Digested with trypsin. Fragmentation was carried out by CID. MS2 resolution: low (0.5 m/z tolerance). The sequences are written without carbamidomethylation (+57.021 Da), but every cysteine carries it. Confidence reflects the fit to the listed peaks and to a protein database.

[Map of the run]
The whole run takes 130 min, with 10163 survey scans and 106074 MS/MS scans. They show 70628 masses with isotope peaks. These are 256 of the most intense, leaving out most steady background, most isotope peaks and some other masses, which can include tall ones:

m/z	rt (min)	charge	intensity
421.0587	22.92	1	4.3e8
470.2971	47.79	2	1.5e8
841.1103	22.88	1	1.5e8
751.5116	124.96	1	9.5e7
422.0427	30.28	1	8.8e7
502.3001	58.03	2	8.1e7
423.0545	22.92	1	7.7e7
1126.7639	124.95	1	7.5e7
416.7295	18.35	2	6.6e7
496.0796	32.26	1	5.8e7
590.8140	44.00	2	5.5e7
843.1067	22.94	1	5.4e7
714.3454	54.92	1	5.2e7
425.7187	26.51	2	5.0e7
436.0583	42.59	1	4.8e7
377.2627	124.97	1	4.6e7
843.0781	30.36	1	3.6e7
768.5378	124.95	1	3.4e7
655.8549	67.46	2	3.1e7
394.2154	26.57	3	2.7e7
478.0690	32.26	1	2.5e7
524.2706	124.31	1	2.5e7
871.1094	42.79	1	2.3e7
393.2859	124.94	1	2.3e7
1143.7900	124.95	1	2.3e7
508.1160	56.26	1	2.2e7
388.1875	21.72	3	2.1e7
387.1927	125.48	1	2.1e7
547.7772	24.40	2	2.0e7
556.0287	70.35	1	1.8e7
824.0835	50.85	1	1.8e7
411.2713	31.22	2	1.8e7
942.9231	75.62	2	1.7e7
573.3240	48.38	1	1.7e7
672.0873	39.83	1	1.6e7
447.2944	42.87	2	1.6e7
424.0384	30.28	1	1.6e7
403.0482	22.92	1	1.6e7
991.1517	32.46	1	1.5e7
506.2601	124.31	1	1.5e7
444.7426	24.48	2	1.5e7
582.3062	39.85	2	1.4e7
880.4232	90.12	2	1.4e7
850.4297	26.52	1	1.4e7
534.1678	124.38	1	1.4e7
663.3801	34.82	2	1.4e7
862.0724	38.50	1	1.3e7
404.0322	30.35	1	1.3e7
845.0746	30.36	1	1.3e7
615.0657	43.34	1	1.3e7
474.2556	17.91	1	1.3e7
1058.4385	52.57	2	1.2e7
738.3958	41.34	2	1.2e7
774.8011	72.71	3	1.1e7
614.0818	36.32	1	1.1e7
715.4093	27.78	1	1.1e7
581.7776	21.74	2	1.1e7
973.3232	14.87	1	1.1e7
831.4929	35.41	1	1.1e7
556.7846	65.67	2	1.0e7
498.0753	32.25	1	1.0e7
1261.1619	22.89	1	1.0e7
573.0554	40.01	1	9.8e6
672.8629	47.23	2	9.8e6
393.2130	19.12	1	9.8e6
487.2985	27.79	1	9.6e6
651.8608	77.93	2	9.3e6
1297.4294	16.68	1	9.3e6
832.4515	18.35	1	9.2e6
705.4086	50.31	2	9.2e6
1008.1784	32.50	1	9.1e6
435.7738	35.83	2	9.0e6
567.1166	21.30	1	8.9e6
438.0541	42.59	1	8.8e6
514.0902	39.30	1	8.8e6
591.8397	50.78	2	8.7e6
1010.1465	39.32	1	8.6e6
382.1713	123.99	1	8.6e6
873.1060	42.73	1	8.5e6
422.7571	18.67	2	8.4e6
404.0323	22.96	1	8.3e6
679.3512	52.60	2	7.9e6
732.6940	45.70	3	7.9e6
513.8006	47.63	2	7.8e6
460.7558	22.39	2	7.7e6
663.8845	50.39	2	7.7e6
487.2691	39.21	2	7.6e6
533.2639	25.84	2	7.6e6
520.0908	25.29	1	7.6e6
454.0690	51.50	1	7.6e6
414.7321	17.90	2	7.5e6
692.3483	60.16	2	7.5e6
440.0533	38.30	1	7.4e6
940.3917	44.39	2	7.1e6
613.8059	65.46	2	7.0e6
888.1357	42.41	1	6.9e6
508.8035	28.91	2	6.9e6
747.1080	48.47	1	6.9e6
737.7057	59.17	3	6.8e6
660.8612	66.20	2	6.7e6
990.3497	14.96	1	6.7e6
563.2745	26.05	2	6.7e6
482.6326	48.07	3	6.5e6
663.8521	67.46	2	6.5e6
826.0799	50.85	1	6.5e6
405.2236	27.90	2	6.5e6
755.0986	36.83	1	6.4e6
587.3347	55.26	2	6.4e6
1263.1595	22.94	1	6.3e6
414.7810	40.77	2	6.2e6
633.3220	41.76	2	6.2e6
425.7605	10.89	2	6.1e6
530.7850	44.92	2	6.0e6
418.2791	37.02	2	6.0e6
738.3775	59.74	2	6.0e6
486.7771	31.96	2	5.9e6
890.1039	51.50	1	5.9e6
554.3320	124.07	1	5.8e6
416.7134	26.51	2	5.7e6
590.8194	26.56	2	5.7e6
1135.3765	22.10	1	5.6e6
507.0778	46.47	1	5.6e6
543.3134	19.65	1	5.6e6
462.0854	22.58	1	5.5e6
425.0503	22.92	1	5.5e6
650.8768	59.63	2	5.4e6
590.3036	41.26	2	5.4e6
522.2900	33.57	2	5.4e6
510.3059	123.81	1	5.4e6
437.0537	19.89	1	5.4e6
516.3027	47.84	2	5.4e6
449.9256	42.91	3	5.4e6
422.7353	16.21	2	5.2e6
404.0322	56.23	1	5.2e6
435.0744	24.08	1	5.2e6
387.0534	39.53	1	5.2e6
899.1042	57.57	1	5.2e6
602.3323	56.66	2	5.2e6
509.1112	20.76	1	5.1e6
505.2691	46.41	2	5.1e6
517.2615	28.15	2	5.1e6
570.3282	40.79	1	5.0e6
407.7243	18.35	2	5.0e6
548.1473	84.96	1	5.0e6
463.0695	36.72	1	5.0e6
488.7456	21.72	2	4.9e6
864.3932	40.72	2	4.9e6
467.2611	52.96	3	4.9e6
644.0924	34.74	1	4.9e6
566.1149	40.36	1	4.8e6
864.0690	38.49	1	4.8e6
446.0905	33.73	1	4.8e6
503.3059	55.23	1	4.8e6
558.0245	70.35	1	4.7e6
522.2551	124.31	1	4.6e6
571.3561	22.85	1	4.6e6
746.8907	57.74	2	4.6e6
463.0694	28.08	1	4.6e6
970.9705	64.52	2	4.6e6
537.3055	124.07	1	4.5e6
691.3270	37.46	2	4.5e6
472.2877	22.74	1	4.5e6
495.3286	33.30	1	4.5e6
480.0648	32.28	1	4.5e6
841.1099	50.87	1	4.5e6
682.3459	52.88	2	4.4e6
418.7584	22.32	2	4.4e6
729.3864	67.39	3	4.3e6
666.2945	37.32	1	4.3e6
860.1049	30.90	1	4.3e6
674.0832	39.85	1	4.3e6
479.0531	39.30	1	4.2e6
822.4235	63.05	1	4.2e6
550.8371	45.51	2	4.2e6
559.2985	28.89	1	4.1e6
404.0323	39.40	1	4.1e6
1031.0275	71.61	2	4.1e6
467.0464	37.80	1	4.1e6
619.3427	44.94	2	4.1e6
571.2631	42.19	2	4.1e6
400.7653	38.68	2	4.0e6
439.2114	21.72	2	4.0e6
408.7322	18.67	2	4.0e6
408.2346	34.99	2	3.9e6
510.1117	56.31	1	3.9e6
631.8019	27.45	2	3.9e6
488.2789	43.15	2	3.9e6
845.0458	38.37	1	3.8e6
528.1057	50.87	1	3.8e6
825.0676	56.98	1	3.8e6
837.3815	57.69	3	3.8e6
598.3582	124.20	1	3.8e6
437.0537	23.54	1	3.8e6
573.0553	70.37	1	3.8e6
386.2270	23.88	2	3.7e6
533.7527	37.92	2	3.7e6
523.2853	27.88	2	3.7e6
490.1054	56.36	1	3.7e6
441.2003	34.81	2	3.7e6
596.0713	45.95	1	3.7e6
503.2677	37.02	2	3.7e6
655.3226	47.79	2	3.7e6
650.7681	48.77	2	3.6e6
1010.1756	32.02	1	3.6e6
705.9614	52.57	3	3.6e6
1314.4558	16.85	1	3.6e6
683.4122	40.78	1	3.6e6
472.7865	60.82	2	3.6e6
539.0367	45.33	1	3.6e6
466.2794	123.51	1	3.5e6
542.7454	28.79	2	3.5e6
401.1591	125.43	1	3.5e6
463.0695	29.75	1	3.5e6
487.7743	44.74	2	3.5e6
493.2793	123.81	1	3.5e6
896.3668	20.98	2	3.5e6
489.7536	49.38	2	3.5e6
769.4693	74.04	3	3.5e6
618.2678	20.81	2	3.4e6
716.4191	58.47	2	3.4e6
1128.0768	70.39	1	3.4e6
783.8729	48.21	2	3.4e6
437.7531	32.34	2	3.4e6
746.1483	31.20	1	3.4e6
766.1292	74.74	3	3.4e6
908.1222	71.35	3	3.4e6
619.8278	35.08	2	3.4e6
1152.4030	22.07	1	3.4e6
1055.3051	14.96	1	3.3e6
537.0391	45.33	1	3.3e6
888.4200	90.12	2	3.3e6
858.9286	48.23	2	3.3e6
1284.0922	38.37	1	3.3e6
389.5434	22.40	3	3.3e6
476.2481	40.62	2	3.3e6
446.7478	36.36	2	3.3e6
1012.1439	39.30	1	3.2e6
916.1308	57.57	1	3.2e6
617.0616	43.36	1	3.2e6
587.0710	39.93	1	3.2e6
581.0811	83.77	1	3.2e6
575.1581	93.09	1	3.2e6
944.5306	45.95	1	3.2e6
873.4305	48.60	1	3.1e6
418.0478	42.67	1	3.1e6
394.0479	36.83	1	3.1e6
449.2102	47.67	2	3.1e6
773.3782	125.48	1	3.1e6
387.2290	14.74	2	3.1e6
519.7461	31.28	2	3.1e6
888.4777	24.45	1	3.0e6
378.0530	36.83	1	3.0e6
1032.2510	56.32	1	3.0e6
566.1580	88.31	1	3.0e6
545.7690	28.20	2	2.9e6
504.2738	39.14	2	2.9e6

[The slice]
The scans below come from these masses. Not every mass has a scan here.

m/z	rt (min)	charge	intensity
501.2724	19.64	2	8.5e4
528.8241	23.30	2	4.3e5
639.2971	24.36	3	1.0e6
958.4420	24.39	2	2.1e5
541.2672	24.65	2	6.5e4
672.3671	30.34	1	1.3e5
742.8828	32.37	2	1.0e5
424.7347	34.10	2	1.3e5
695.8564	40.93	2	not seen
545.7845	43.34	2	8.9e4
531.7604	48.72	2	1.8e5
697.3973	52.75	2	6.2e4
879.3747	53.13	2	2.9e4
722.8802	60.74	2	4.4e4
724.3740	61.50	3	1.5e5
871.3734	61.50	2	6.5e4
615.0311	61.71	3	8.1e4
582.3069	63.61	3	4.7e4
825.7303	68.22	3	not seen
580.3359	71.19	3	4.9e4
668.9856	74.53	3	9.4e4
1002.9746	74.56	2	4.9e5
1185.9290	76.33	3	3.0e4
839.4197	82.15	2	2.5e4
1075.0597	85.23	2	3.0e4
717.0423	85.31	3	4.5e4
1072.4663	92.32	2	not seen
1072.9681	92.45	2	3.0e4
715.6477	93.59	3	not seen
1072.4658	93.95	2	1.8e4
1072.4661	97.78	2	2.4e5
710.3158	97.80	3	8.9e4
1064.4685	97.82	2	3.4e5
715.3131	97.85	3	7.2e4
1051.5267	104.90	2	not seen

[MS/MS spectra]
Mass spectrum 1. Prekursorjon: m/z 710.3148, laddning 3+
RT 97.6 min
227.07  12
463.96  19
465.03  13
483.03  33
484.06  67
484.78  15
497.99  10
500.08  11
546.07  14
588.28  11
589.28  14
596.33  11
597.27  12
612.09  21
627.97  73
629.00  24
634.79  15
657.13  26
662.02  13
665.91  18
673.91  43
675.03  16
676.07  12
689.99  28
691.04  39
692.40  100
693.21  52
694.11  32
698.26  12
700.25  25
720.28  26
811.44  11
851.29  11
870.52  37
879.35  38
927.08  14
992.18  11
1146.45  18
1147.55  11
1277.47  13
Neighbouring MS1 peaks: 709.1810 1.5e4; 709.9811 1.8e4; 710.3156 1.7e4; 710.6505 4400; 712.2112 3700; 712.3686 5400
Peak assignments: {"589.28": "y5", "720.28": "y6", "851.29": "y7", "879.35": "y15(2+)", "1146.45": "b11", "1277.47": "b12", "870.52": "b16(2+)", "689.99": "y12-18(2+)", "927.08": "b17(2+) or y16-18(2+)", "1147.55": "b11 iso1"}
Proposed sequence: SGLIDDMGIEDMMMEALEK isolated at M+1 (probable)

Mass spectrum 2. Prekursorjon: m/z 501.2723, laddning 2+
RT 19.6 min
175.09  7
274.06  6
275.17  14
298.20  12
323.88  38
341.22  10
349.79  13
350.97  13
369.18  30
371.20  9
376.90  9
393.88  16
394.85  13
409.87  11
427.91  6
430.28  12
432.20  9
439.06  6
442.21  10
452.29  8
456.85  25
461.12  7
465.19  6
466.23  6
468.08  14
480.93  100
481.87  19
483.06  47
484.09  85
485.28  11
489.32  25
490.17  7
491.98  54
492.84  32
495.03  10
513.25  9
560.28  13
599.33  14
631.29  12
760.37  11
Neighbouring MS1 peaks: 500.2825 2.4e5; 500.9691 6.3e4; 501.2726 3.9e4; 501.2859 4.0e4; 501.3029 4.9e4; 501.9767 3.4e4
Peak assignments: {"175.09": "y1", "274.06": "y2", "432.20": "y4", "489.32": "y5", "560.28": "y6", "631.29": "y7", "760.37": "y8", "430.28": "y9(2+)", "371.20": "b4", "442.21": "b5", "513.25": "b6", "491.98": "parent-18(2+)", "490.17": "y5 iso1"}
Proposed sequence: AAVEAAGGTVR (confident)

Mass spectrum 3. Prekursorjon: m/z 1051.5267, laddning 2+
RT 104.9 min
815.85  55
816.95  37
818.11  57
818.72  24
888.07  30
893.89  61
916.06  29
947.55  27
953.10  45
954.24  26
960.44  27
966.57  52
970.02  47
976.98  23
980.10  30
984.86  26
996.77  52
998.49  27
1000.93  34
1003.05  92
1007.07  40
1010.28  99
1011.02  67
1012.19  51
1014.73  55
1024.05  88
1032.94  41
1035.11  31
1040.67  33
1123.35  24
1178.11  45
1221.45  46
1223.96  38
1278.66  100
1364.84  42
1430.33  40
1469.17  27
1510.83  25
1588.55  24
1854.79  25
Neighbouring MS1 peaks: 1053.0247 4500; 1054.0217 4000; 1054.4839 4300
Peak assignments: no assignments
Proposed sequence: no reliable match

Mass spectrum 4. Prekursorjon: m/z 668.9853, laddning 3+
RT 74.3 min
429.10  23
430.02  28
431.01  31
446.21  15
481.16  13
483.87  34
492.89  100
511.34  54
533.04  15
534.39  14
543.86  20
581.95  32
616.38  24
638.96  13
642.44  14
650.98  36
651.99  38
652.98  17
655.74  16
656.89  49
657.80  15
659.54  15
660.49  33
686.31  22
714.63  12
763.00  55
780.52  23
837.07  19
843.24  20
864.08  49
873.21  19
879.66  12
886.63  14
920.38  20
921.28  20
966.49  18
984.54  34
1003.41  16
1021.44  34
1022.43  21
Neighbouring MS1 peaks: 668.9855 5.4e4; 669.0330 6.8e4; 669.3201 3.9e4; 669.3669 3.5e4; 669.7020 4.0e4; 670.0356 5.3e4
Peak assignments: {"581.95": "y10(2+)", "714.63": "y13(2+)", "763.00": "y14(2+)", "864.08": "y16(2+)", "481.16": "b4", "843.24": "b8", "879.66": "b16(2+)"}
Proposed sequence: DYSDPPPAPLFDAEELTK (probable)

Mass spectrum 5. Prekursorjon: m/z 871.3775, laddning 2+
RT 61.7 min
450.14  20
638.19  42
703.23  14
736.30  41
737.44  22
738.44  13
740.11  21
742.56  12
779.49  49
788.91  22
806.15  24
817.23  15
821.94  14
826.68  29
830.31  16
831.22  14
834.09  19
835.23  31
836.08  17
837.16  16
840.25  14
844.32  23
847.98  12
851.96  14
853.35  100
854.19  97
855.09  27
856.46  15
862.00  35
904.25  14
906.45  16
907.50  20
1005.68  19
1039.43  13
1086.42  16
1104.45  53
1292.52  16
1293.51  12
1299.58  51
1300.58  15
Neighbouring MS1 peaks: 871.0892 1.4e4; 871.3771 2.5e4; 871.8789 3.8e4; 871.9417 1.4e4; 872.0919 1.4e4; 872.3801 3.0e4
Peak assignments: {"450.14": "y4", "638.19": "y6", "1039.43": "y11", "1299.58": "y13", "703.23": "b8", "817.23": "b10", "904.25": "b11", "1104.45": "b13", "1292.52": "b15", "1086.42": "b13-18", "862.00": "parent-18(2+)", "1293.51": "b15 iso1", "1300.58": "y13 iso1"}
Proposed sequence: DAAGGAPYGGSSIGMGPYN (probable)

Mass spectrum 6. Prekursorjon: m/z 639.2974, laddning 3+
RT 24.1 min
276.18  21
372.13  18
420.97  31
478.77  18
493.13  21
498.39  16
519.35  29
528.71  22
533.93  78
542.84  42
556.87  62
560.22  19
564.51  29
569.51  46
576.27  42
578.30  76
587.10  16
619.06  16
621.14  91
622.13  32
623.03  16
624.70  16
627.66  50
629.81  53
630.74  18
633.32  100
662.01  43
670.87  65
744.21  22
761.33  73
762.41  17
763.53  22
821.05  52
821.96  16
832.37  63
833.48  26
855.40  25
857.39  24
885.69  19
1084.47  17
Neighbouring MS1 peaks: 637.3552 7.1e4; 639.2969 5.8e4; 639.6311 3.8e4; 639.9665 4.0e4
Peak assignments: {"276.18": "y2", "519.35": "y5", "576.27": "y6", "633.32": "y7", "761.33": "y8", "832.37": "y9", "855.40": "b7", "1084.47": "b10", "542.84": "b10(2+)", "578.30": "b11(2+)", "670.87": "b13(2+)", "763.53": "b16(2+)", "821.05": "b17(2+)", "885.69": "b18(2+)", "498.39": "b9-18(2+)", "533.93": "b10-18(2+)", "569.51": "b11-18(2+)", "662.01": "b13-18(2+)", "372.13": "b6(2+) or y8-18(2+)", "762.41": "y8 iso1"}
Proposed sequence: YSEHQPIGTAAQGGGADEK (confident)

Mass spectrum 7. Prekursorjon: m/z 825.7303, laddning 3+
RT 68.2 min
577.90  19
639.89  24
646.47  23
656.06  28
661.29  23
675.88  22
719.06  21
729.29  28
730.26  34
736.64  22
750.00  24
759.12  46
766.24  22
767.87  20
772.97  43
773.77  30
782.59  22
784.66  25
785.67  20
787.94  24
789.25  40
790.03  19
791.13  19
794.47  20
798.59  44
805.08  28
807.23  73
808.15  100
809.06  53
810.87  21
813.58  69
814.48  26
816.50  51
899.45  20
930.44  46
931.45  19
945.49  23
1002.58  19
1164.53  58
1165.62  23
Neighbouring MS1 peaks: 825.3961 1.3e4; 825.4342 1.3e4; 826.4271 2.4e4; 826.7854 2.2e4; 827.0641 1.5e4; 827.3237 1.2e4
Peak assignments: {"930.44": "y8", "1164.53": "y10", "661.29": "y12(2+)", "577.90": "b10(2+)", "656.06": "b12(2+)", "729.29": "b13(2+)", "772.97": "b14(2+)", "931.45": "y8 iso1", "1165.62": "y10 iso1"}
Proposed sequence: ETAEAICHEIGVFSPDEDITLK isolated at M+1 (unlikely)

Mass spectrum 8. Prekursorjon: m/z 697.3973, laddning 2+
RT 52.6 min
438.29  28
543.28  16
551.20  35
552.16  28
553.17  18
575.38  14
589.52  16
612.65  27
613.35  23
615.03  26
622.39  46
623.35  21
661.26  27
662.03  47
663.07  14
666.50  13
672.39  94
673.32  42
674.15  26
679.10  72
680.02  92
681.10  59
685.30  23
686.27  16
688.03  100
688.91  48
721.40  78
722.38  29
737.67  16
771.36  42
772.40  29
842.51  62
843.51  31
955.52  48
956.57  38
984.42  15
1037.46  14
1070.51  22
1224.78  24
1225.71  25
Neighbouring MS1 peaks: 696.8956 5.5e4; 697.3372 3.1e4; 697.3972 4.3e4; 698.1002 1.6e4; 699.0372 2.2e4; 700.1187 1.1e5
Peak assignments: {"575.38": "y5", "672.39": "y6", "771.36": "y7", "842.51": "y8", "955.52": "y9", "1224.78": "y12", "613.35": "y12(2+)", "438.29": "b5", "551.20": "b6", "622.39": "b7", "721.40": "b8", "688.03": "parent-18(2+)", "623.35": "b7 iso1", "673.32": "y6 iso1", "722.38": "b8 iso1", "843.51": "y8 iso1"}
Proposed sequence: APPTAIAVPAELSR isolated at M+1 (confident)

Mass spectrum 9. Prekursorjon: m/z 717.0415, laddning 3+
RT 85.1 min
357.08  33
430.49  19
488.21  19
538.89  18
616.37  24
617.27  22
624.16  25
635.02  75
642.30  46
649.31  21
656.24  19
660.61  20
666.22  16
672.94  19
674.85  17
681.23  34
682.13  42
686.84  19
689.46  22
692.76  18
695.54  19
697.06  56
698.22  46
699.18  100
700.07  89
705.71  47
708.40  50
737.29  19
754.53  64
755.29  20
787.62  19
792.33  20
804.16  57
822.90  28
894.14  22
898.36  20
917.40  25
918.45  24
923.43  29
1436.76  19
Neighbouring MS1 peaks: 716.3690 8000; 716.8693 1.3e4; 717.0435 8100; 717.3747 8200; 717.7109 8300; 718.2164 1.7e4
Peak assignments: {"488.21": "y4", "616.37": "y5", "917.40": "y8", "754.53": "y14(2+)", "804.16": "y15(2+)", "642.30": "b7", "1436.76": "b15", "923.43": "b19(2+)", "624.16": "b7-18", "357.08": "y6(2+) or y3-18"}
Proposed sequence: GALTSLVSSLSSEGFPQLAER (probable)

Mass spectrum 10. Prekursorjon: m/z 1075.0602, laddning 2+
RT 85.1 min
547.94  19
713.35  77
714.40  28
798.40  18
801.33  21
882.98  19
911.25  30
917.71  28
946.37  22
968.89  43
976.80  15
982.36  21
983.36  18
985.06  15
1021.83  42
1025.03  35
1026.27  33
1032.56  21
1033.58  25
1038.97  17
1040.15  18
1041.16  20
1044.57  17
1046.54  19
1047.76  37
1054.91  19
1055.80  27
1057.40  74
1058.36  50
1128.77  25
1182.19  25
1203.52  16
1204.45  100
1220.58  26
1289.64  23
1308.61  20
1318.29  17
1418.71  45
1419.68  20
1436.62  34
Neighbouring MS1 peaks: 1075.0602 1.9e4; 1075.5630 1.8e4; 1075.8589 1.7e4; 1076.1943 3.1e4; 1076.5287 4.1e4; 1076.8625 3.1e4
Peak assignments: {"713.35": "y6", "1046.54": "y9", "1220.58": "y11", "1289.64": "b14", "1436.62": "b15", "1203.52": "y11-17", "798.40": "b9-18", "1418.71": "b15-18", "714.40": "y6 iso1", "1419.68": "b15-18 iso1"}
Proposed sequence: GALTSLVSSLSSEGFPQLAER (probable)

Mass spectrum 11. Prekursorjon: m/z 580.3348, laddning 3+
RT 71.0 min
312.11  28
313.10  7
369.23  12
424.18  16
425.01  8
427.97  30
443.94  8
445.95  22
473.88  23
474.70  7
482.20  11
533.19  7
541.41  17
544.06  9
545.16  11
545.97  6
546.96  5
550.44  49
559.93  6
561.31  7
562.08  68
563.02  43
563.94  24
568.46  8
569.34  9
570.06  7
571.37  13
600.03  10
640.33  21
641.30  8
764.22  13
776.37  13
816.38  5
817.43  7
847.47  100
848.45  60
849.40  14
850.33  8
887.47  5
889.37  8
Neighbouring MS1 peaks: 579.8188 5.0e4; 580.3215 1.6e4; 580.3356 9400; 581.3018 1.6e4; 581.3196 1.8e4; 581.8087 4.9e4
Peak assignments: {"533.19": "y5", "776.37": "y7", "889.37": "y8", "550.44": "y10(2+)", "600.03": "y11(2+)", "764.22": "y14(2+)", "640.33": "b6", "482.20": "b9(2+)", "541.41": "b5 or y10-18(2+)", "641.30": "b6 iso1"}
Proposed sequence: VLQSLVPILDQSVAEK (confident)

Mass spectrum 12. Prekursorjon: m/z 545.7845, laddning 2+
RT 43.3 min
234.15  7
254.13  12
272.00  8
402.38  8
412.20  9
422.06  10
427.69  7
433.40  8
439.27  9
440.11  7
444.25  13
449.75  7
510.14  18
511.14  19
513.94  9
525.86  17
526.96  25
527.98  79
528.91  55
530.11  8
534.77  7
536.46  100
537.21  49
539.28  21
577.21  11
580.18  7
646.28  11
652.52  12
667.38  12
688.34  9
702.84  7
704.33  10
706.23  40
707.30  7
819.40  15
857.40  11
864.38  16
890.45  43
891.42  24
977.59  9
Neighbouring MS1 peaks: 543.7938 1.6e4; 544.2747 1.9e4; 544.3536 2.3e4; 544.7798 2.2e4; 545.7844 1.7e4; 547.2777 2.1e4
Peak assignments: {"234.15": "y2", "577.21": "y5", "706.23": "y6", "819.40": "y7", "890.45": "y8", "977.59": "y9", "272.00": "b3", "857.40": "b8", "444.25": "y4-18", "688.34": "y6-18", "254.13": "b3-18", "536.46": "parent-18(2+)", "707.30": "y6 iso1", "891.42": "y8 iso1"}
Proposed sequence: LSALEDLDSK (confident)

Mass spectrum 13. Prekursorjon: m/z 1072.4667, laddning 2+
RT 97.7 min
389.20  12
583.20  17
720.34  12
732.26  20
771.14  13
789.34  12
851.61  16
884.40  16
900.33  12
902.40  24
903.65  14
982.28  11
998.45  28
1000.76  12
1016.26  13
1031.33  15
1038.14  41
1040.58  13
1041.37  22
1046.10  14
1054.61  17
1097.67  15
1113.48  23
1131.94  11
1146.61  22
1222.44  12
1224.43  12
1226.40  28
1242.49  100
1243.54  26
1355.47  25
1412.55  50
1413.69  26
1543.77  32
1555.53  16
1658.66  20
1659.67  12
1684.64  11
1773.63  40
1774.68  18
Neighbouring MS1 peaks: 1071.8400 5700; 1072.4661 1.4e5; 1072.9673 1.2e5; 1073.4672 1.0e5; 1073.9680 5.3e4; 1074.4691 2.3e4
Peak assignments: {"389.20": "y3", "720.34": "y6", "998.45": "y8", "1113.48": "y9", "1242.49": "y10", "1355.47": "y11", "1412.55": "y12", "1543.77": "y13", "1658.66": "y14", "1773.63": "y15", "1000.76": "y17(2+)", "732.26": "b7", "789.34": "b8", "902.40": "b9", "1031.33": "b10", "1146.61": "b11", "1555.53": "b14", "1684.64": "b15", "1224.43": "y10-18", "583.20": "b6-18", "884.40": "b9-18", "1243.54": "y10 iso1", "1413.69": "y12 iso1", "1659.67": "y14 iso1", "1774.68": "y15 iso1"}
Proposed sequence: SGLIDDMGIEDM[Oxidation]MMEALEK (likely); or SGLIDDMGIEDMM[Oxidation]MEALEK (unlikely)

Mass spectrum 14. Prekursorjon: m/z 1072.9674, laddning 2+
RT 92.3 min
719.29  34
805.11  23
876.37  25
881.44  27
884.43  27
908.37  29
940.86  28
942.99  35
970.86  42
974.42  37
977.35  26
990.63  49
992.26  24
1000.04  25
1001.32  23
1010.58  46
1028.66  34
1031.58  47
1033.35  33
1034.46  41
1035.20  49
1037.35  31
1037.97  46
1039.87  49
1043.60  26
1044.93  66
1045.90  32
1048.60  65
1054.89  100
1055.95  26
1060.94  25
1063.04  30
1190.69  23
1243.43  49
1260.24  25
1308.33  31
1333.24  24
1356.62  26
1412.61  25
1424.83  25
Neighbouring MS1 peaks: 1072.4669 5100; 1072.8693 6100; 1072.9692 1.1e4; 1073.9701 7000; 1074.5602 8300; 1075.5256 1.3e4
Peak assignments: {"1412.61": "y12", "1031.58": "b10", "884.43": "b9-18"}
Proposed sequence: SGLIDDMGIEDM[Oxidation]MMEALEK isolated at M+1 (unlikely); or SGLIDDMGIEDMM[Oxidation]MEALEK isolated at M+1 (unlikely); or SGLIDDMGIEDMMM[Oxidation]EALEK isolated at M+1 (unlikely)

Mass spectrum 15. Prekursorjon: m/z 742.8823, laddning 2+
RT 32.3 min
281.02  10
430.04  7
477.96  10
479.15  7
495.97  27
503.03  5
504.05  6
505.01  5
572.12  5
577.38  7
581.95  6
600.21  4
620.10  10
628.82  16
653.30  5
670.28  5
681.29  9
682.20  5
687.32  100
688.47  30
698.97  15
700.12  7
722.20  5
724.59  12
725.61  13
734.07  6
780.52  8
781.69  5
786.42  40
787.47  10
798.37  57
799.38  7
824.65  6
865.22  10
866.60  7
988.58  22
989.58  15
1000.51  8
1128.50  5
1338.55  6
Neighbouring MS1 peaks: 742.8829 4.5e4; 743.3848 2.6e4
Peak assignments: {"687.32": "y6", "786.42": "y7", "1000.51": "y9", "1128.50": "y10", "628.82": "y11(2+)", "600.21": "b5", "798.37": "b7", "1338.55": "b12", "670.28": "y6-17", "681.29": "b6-18", "734.07": "parent-18(2+)", "688.47": "y6 iso1", "787.47": "y7 iso1", "799.38": "b7 iso1"}
Proposed sequence: VEQQDVVPSEQVK (confident)

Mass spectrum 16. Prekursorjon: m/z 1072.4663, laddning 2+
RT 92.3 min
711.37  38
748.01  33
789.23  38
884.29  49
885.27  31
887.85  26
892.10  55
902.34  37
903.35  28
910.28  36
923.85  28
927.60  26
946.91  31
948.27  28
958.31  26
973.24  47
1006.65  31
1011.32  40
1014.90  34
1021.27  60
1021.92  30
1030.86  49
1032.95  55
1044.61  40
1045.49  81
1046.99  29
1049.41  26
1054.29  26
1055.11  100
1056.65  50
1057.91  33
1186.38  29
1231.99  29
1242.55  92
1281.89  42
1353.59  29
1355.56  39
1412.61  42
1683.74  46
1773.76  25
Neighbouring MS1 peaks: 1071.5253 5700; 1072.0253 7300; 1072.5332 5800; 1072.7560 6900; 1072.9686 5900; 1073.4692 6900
Peak assignments: {"1242.55": "y10", "1355.56": "y11", "1412.61": "y12", "1773.76": "y15", "887.85": "y15(2+)", "789.23": "b8", "902.34": "b9"}
Proposed sequence: SGLIDDMGIEDM[Oxidation]MMEALEK (unlikely); or SGLIDDMGIEDMM[Oxidation]MEALEK (unlikely); or SGLIDDMGIEDMMM[Oxidation]EALEK (unlikely)

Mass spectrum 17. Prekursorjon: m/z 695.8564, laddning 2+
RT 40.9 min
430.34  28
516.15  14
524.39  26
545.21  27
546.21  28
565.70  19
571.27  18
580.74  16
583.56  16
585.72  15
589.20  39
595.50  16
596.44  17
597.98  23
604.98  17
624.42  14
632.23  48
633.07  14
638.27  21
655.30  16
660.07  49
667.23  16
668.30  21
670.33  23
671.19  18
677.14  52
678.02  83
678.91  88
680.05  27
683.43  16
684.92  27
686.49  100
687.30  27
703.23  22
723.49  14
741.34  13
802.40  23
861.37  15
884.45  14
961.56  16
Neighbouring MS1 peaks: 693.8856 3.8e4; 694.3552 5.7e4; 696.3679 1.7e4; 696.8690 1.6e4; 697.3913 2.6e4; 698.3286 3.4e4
Peak assignments: {"430.34": "y4", "545.21": "y5", "632.23": "y6", "703.23": "y7", "802.40": "y8", "589.20": "b6", "961.56": "b10", "571.27": "b6-18", "670.33": "b7-18", "741.34": "b8-18", "686.49": "parent-18(2+)", "633.07": "y6 iso1"}
Proposed sequence: STSSLLVASDPEGK (probable)

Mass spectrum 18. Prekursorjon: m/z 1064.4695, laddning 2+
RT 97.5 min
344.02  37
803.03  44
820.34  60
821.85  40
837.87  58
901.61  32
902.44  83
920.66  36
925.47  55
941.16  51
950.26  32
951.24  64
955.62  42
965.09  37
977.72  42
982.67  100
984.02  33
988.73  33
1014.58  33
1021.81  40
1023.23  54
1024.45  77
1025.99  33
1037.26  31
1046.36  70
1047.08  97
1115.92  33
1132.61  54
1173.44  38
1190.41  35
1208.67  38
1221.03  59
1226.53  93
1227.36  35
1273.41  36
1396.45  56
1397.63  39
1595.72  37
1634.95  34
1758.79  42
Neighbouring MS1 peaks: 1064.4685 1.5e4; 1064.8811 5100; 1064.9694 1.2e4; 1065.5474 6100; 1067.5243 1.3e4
Peak assignments: {"982.67": "y8", "1226.53": "y10", "1396.45": "y12", "821.85": "y14(2+)", "902.44": "b9", "1227.36": "y10 iso1", "1397.63": "y12 iso1"}
Proposed sequence: SGLIDDMGIEDMMMEALEK (possible)

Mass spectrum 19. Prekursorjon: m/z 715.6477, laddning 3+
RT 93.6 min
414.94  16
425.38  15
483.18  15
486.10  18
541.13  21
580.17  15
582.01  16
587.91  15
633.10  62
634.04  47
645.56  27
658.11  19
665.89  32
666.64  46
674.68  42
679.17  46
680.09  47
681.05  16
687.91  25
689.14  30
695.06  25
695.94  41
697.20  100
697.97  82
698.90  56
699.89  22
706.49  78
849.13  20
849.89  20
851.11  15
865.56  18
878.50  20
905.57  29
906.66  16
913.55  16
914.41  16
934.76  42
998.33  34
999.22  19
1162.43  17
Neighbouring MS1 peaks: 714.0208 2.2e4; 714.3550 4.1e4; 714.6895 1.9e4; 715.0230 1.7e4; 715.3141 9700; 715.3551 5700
Peak assignments: {"486.10": "b5", "1162.43": "b11", "582.01": "b11(2+)", "934.76": "b17(2+)", "878.50": "b16(2+) or y15-18(2+)"}
Proposed sequence: SGLIDDM[Oxidation]GIEDMMMEALEK isolated at M+1 (unlikely); or SGLIDDMGIEDM[Oxidation]MMEALEK isolated at M+1 (unlikely); or SGLIDDMGIEDMMM[Oxidation]EALEK isolated at M+1 (unlikely); or SGLIDDMGIEDMM[Oxidation]MEALEK isolated at M+1 (unlikely)

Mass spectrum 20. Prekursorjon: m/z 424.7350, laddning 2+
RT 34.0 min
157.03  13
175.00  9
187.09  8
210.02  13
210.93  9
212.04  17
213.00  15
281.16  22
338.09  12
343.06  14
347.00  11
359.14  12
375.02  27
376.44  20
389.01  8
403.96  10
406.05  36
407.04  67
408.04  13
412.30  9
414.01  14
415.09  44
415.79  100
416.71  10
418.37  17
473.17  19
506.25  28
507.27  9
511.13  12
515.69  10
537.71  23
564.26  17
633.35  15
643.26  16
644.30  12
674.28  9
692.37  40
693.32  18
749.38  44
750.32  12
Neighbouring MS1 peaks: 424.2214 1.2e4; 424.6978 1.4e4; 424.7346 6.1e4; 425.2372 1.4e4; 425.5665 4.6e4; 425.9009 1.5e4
Peak assignments: {"175.00": "y1", "359.14": "y3", "506.25": "y4", "692.37": "y6", "749.38": "y7", "157.03": "b2", "343.06": "b4", "674.28": "b7", "415.79": "parent-18(2+)", "507.27": "y4 iso1", "693.32": "y6 iso1", "750.32": "y7 iso1"}
Proposed sequence: VGGEFLAR (likely)

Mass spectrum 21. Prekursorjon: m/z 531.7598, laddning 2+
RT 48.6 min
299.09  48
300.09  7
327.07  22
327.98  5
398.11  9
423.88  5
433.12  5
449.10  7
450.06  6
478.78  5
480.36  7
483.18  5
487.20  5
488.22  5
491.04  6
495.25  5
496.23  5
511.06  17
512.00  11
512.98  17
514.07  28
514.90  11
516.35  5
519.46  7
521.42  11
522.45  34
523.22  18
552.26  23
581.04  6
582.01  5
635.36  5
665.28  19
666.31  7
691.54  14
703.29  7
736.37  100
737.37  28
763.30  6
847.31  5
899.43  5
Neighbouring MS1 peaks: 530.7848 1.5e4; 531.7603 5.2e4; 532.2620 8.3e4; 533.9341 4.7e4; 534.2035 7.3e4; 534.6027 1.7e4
Peak assignments: {"552.26": "y4", "665.28": "y5", "736.37": "y6", "899.43": "y7", "327.07": "b2", "398.11": "b3", "511.06": "b4", "299.09": "a2", "483.18": "a4", "522.45": "parent-18(2+)", "666.31": "y5 iso1", "737.37": "y6 iso1"}
Proposed sequence: YYAIFEEK (probable)

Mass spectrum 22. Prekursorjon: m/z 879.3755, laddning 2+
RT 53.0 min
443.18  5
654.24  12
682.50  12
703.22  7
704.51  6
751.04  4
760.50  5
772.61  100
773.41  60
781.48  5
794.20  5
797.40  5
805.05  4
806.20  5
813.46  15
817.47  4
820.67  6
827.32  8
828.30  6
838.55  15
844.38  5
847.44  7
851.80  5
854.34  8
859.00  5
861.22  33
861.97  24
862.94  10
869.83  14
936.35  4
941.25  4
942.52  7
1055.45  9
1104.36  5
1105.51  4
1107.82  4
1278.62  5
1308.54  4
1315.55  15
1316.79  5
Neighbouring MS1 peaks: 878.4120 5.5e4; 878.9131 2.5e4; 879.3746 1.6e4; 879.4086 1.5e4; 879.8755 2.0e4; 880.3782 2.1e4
Relative to scan 5, this peptide measures about 16.00 Da heavier. The peaks in common include that scan's b8, b10 and b13. Moved by the same mass: scan 5's b15 to 1308.54, y6 to 654.24, y11 to 1055.45, y13 to 1315.55.
Peak assignments: {"654.24": "y6", "854.34": "y8", "941.25": "y9", "1055.45": "y11", "1315.55": "y13", "443.18": "b6", "703.22": "b8", "817.47": "b10", "1104.36": "b13", "1308.54": "b15", "1105.51": "b13 iso1"}
Proposed sequence: DAAGGAPYGGSSIGM[Oxidation]GPYN (probable)

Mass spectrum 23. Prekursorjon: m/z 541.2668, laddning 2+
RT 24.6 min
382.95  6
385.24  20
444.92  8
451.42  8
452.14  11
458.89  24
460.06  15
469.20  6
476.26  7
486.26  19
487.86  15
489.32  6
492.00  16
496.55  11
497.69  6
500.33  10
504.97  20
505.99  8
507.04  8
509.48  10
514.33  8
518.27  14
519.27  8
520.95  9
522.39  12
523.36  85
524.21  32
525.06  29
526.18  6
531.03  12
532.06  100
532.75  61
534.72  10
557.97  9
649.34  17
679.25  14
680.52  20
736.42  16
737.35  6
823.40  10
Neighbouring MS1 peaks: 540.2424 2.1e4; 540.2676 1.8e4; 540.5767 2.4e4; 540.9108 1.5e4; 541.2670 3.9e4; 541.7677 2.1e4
Peak assignments: {"385.24": "y3", "486.26": "y4", "649.34": "y5", "736.42": "y6", "823.40": "y7", "679.25": "b8-18", "532.06": "parent-18(2+)", "737.35": "y6 iso1"}
Proposed sequence: GSGGSSYTPIR (confident)

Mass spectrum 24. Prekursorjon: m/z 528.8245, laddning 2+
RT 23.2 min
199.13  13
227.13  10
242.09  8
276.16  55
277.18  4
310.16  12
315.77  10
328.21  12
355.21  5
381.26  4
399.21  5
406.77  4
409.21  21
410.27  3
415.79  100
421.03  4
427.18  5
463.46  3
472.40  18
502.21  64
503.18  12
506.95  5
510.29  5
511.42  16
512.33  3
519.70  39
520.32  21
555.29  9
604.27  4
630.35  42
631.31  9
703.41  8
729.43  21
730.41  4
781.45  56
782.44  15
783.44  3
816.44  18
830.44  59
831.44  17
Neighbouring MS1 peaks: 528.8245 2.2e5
Peak assignments: {"276.16": "y2", "502.21": "y4", "630.35": "y5", "315.77": "y5(2+)", "729.43": "y6", "830.44": "y7", "415.79": "y7(2+)", "472.40": "y8(2+)", "227.13": "b2", "328.21": "b3", "427.18": "b4", "555.29": "b5", "781.45": "b7", "406.77": "y7-18(2+)", "310.16": "b3-18", "409.21": "b4-18", "199.13": "a2", "399.21": "a4", "519.70": "parent-18(2+)", "503.18": "y4 iso1", "631.31": "y5 iso1", "730.41": "y6 iso1", "782.44": "b7 iso1", "831.44": "y7 iso1"}
Proposed sequence: LITVKPETR (probable)

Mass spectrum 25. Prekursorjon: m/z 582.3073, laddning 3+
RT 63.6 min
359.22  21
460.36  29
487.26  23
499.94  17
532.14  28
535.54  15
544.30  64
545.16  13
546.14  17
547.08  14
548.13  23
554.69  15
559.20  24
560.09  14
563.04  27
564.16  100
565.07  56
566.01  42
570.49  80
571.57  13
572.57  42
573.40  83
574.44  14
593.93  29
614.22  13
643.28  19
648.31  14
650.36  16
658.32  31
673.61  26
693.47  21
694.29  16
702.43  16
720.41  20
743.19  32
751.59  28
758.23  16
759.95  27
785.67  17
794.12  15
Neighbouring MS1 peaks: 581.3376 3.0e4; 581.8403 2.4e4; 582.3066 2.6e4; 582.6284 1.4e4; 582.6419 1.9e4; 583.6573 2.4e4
Peak assignments: {"359.22": "y3", "460.36": "y4", "573.40": "y5", "702.43": "y6", "544.30": "y10(2+)", "593.93": "y11(2+)", "743.19": "y14(2+)", "794.12": "y15(2+)", "559.20": "b6", "658.32": "b7", "643.28": "b13(2+) or y12(2+)", "574.44": "y5 iso1"}
Proposed sequence: SATEAVVAANEELTALR (confident)

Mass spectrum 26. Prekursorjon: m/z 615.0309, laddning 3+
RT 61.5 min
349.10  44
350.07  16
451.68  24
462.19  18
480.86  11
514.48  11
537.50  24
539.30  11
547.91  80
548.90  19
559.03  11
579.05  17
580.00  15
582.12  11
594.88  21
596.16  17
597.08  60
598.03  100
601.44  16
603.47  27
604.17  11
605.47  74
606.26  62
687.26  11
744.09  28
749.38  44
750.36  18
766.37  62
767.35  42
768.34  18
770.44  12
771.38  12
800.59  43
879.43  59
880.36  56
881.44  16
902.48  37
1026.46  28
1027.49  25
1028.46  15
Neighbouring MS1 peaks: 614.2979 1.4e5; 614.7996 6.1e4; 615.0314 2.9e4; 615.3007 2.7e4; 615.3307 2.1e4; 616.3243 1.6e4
Peak assignments: {"770.44": "y7", "547.91": "y10(2+)", "749.38": "b8", "480.86": "b10(2+)", "537.50": "b11(2+)", "687.26": "b14(2+)", "744.09": "b15(2+)", "800.59": "b16(2+)", "462.19": "b5-18", "750.36": "b8 iso1"}
Proposed sequence: TIAHGGVIPNINSVLLPK (possible); or TIAHGGVLPNINSVLLPK (possible)

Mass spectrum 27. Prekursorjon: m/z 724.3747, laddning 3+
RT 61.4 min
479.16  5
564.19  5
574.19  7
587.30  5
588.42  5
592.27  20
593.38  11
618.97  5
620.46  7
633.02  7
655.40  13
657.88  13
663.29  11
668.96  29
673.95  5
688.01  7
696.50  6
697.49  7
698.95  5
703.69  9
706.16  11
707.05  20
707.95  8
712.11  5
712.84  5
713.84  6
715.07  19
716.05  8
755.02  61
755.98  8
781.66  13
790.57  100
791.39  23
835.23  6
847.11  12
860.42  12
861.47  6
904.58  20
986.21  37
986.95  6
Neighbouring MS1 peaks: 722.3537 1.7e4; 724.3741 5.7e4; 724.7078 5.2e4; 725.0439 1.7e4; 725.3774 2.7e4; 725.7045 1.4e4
Peak assignments: {"620.46": "y12(2+)", "668.96": "y13(2+)", "755.02": "y15(2+)", "790.57": "y16(2+)", "847.11": "y17(2+)", "904.58": "y18(2+)", "986.21": "y19(2+)", "657.88": "y19(3+)", "479.16": "b4", "592.27": "b5", "663.29": "b6", "574.19": "b5-18"}
Proposed sequence: SLYDIAATPGVAADVSHINTR (probable)

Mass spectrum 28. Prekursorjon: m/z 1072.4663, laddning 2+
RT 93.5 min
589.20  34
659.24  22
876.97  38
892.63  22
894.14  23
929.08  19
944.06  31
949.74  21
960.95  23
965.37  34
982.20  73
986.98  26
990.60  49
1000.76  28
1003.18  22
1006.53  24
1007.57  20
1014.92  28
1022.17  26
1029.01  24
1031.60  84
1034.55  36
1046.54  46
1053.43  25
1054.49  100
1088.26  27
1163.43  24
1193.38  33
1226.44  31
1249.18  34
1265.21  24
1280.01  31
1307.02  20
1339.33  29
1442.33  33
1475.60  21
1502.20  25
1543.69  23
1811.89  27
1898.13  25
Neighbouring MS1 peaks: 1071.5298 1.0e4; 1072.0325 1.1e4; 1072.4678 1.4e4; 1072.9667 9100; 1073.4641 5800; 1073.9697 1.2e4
Peak assignments: {"589.20": "y5", "982.20": "y8", "1226.44": "y10", "1339.33": "y11", "1543.69": "y13", "944.06": "y16(2+)", "1000.76": "y17(2+)", "1029.01": "y18(2+)"}
Proposed sequence: SGLIDDM[Oxidation]GIEDMMMEALEK (likely)

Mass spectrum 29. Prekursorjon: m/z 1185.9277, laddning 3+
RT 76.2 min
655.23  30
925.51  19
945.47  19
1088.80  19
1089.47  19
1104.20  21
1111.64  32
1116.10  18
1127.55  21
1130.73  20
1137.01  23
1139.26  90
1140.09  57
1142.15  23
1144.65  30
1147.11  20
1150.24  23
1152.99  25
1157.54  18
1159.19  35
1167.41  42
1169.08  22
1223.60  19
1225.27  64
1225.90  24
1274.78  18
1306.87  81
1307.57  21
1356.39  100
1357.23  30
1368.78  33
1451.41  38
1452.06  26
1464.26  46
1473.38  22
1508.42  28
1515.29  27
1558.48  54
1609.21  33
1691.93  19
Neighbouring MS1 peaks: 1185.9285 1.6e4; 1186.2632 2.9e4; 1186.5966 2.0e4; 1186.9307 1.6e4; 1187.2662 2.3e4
Peak assignments: {"655.23": "y6", "925.51": "y9", "1111.64": "y10", "1274.78": "y11", "1139.26": "y20(2+)", "1225.27": "y22(2+)", "1306.87": "y23(2+)", "1356.39": "y24(2+)", "1464.26": "y26(2+)", "1558.48": "y28(2+)", "1609.21": "y29(2+)", "1451.41": "b26(2+)", "1508.42": "b27(2+)", "1089.47": "b10-18", "1307.57": "b23-18(2+) or b23-17(2+)"}
Proposed sequence: ILLTSTSEVYGDPLEHPQTEAYWGNVNPIGVR (probable)

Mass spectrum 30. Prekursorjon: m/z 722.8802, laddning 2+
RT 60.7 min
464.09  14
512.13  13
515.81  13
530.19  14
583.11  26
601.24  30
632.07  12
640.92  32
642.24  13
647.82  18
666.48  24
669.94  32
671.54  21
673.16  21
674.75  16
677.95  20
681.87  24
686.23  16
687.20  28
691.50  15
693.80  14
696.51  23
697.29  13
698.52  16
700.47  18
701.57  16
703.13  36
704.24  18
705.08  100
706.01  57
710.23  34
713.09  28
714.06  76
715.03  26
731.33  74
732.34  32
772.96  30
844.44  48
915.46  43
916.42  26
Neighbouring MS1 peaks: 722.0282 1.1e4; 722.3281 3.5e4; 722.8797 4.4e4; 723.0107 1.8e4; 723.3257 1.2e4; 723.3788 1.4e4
Peak assignments: {"464.09": "y4", "731.33": "y7", "844.44": "y8", "915.46": "y9", "530.19": "b5", "601.24": "b6", "714.06": "parent-18(2+)", "732.34": "y7 iso1", "916.42": "y9 iso1"}
Proposed sequence: STDLLALPAVDSDK (probable)

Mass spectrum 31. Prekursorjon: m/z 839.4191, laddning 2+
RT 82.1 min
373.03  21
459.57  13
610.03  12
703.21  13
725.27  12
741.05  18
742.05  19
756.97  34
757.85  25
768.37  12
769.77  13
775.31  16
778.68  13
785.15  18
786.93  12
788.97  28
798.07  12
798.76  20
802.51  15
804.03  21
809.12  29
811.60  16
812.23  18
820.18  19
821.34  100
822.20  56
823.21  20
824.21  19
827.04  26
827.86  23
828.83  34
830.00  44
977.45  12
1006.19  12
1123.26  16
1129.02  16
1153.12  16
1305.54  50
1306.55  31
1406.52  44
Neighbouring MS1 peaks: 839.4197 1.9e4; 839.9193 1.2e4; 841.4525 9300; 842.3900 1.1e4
Peak assignments: {"373.03": "y3", "1305.54": "b11", "1406.52": "b12", "786.93": "y13-18(2+)", "830.00": "parent-18(2+)", "1306.55": "b11 iso1"}
Proposed sequence: SELEQYLEEALTPR (possible)

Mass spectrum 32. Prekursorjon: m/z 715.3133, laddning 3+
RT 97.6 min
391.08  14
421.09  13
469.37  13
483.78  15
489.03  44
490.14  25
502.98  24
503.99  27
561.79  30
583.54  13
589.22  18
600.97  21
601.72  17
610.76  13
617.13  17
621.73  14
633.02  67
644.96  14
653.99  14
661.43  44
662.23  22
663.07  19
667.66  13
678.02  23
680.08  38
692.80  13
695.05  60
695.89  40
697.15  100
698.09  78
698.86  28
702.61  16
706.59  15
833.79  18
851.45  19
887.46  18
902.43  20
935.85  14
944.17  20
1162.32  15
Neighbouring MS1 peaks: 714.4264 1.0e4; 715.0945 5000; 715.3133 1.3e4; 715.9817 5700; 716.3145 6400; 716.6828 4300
Peak assignments: {"589.22": "y5", "851.45": "y7", "621.73": "y10(2+)", "887.46": "y15(2+)", "944.17": "y16(2+)", "902.43": "b9", "833.79": "b15-18(2+)"}
Proposed sequence: SGLIDDMGIEDM[Oxidation]MMEALEK (likely); or SGLIDDMGIEDMM[Oxidation]MEALEK (unlikely); or SGLIDDMGIEDMMM[Oxidation]EALEK (unlikely)

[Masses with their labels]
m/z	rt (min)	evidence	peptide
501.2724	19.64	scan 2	AAVEAAGGTVR
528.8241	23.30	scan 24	LITVKPETR
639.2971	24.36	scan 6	YSEHQPIGTAAQGGGADEK
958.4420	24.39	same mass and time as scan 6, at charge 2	YSEHQPIGTAAQGGGADEK
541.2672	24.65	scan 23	GSGGSSYTPIR
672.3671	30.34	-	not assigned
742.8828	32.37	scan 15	VEQQDVVPSEQVK
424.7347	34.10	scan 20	VGGEFLAR (uncertain)
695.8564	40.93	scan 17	STSSLLVASDPEGK
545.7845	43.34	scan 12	LSALEDLDSK
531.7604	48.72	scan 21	YYAIFEEK
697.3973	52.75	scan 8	APPTAIAVPAELSR isolated at M+1
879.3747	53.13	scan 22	DAAGGAPYGGSSIGM[Oxidation]GPYN
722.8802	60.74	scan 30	STDLLALPAVDSDK
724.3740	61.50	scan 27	SLYDIAATPGVAADVSHINTR
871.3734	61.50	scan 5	DAAGGAPYGGSSIGMGPYN
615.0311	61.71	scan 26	TIAHGGVIPNINSVLLPK (I or L uncertain)
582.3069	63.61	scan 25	SATEAVVAANEELTALR
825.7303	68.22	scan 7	ETAEAICHEIGVFSPDEDITLK isolated at M+1 (only a guess)
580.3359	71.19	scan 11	VLQSLVPILDQSVAEK
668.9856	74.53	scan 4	DYSDPPPAPLFDAEELTK
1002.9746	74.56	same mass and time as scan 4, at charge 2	DYSDPPPAPLFDAEELTK
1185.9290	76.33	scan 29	ILLTSTSEVYGDPLEHPQTEAYWGNVNPIGVR
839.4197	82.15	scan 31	SELEQYLEEALTPR (only a guess)
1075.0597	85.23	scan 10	GALTSLVSSLSSEGFPQLAER
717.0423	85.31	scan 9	GALTSLVSSLSSEGFPQLAER
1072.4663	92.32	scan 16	SGLIDDMGIEDM[Oxidation]MMEALEK (only a guess)
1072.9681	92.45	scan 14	SGLIDDMGIEDM[Oxidation]MMEALEK isolated at M+1 (only a guess)
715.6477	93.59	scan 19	SGLIDDM[Oxidation]GIEDMMMEALEK isolated at M+1 (only a guess)
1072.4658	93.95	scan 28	SGLIDDM[Oxidation]GIEDMMMEALEK (uncertain)
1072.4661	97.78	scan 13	SGLIDDMGIEDM[Oxidation]MMEALEK (site uncertain)
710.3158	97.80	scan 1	SGLIDDMGIEDMMMEALEK isolated at M+1
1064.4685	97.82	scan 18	SGLIDDMGIEDMMMEALEK (uncertain)
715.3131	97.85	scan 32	SGLIDDMGIEDM[Oxidation]MMEALEK (site uncertain)
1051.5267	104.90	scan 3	not assigned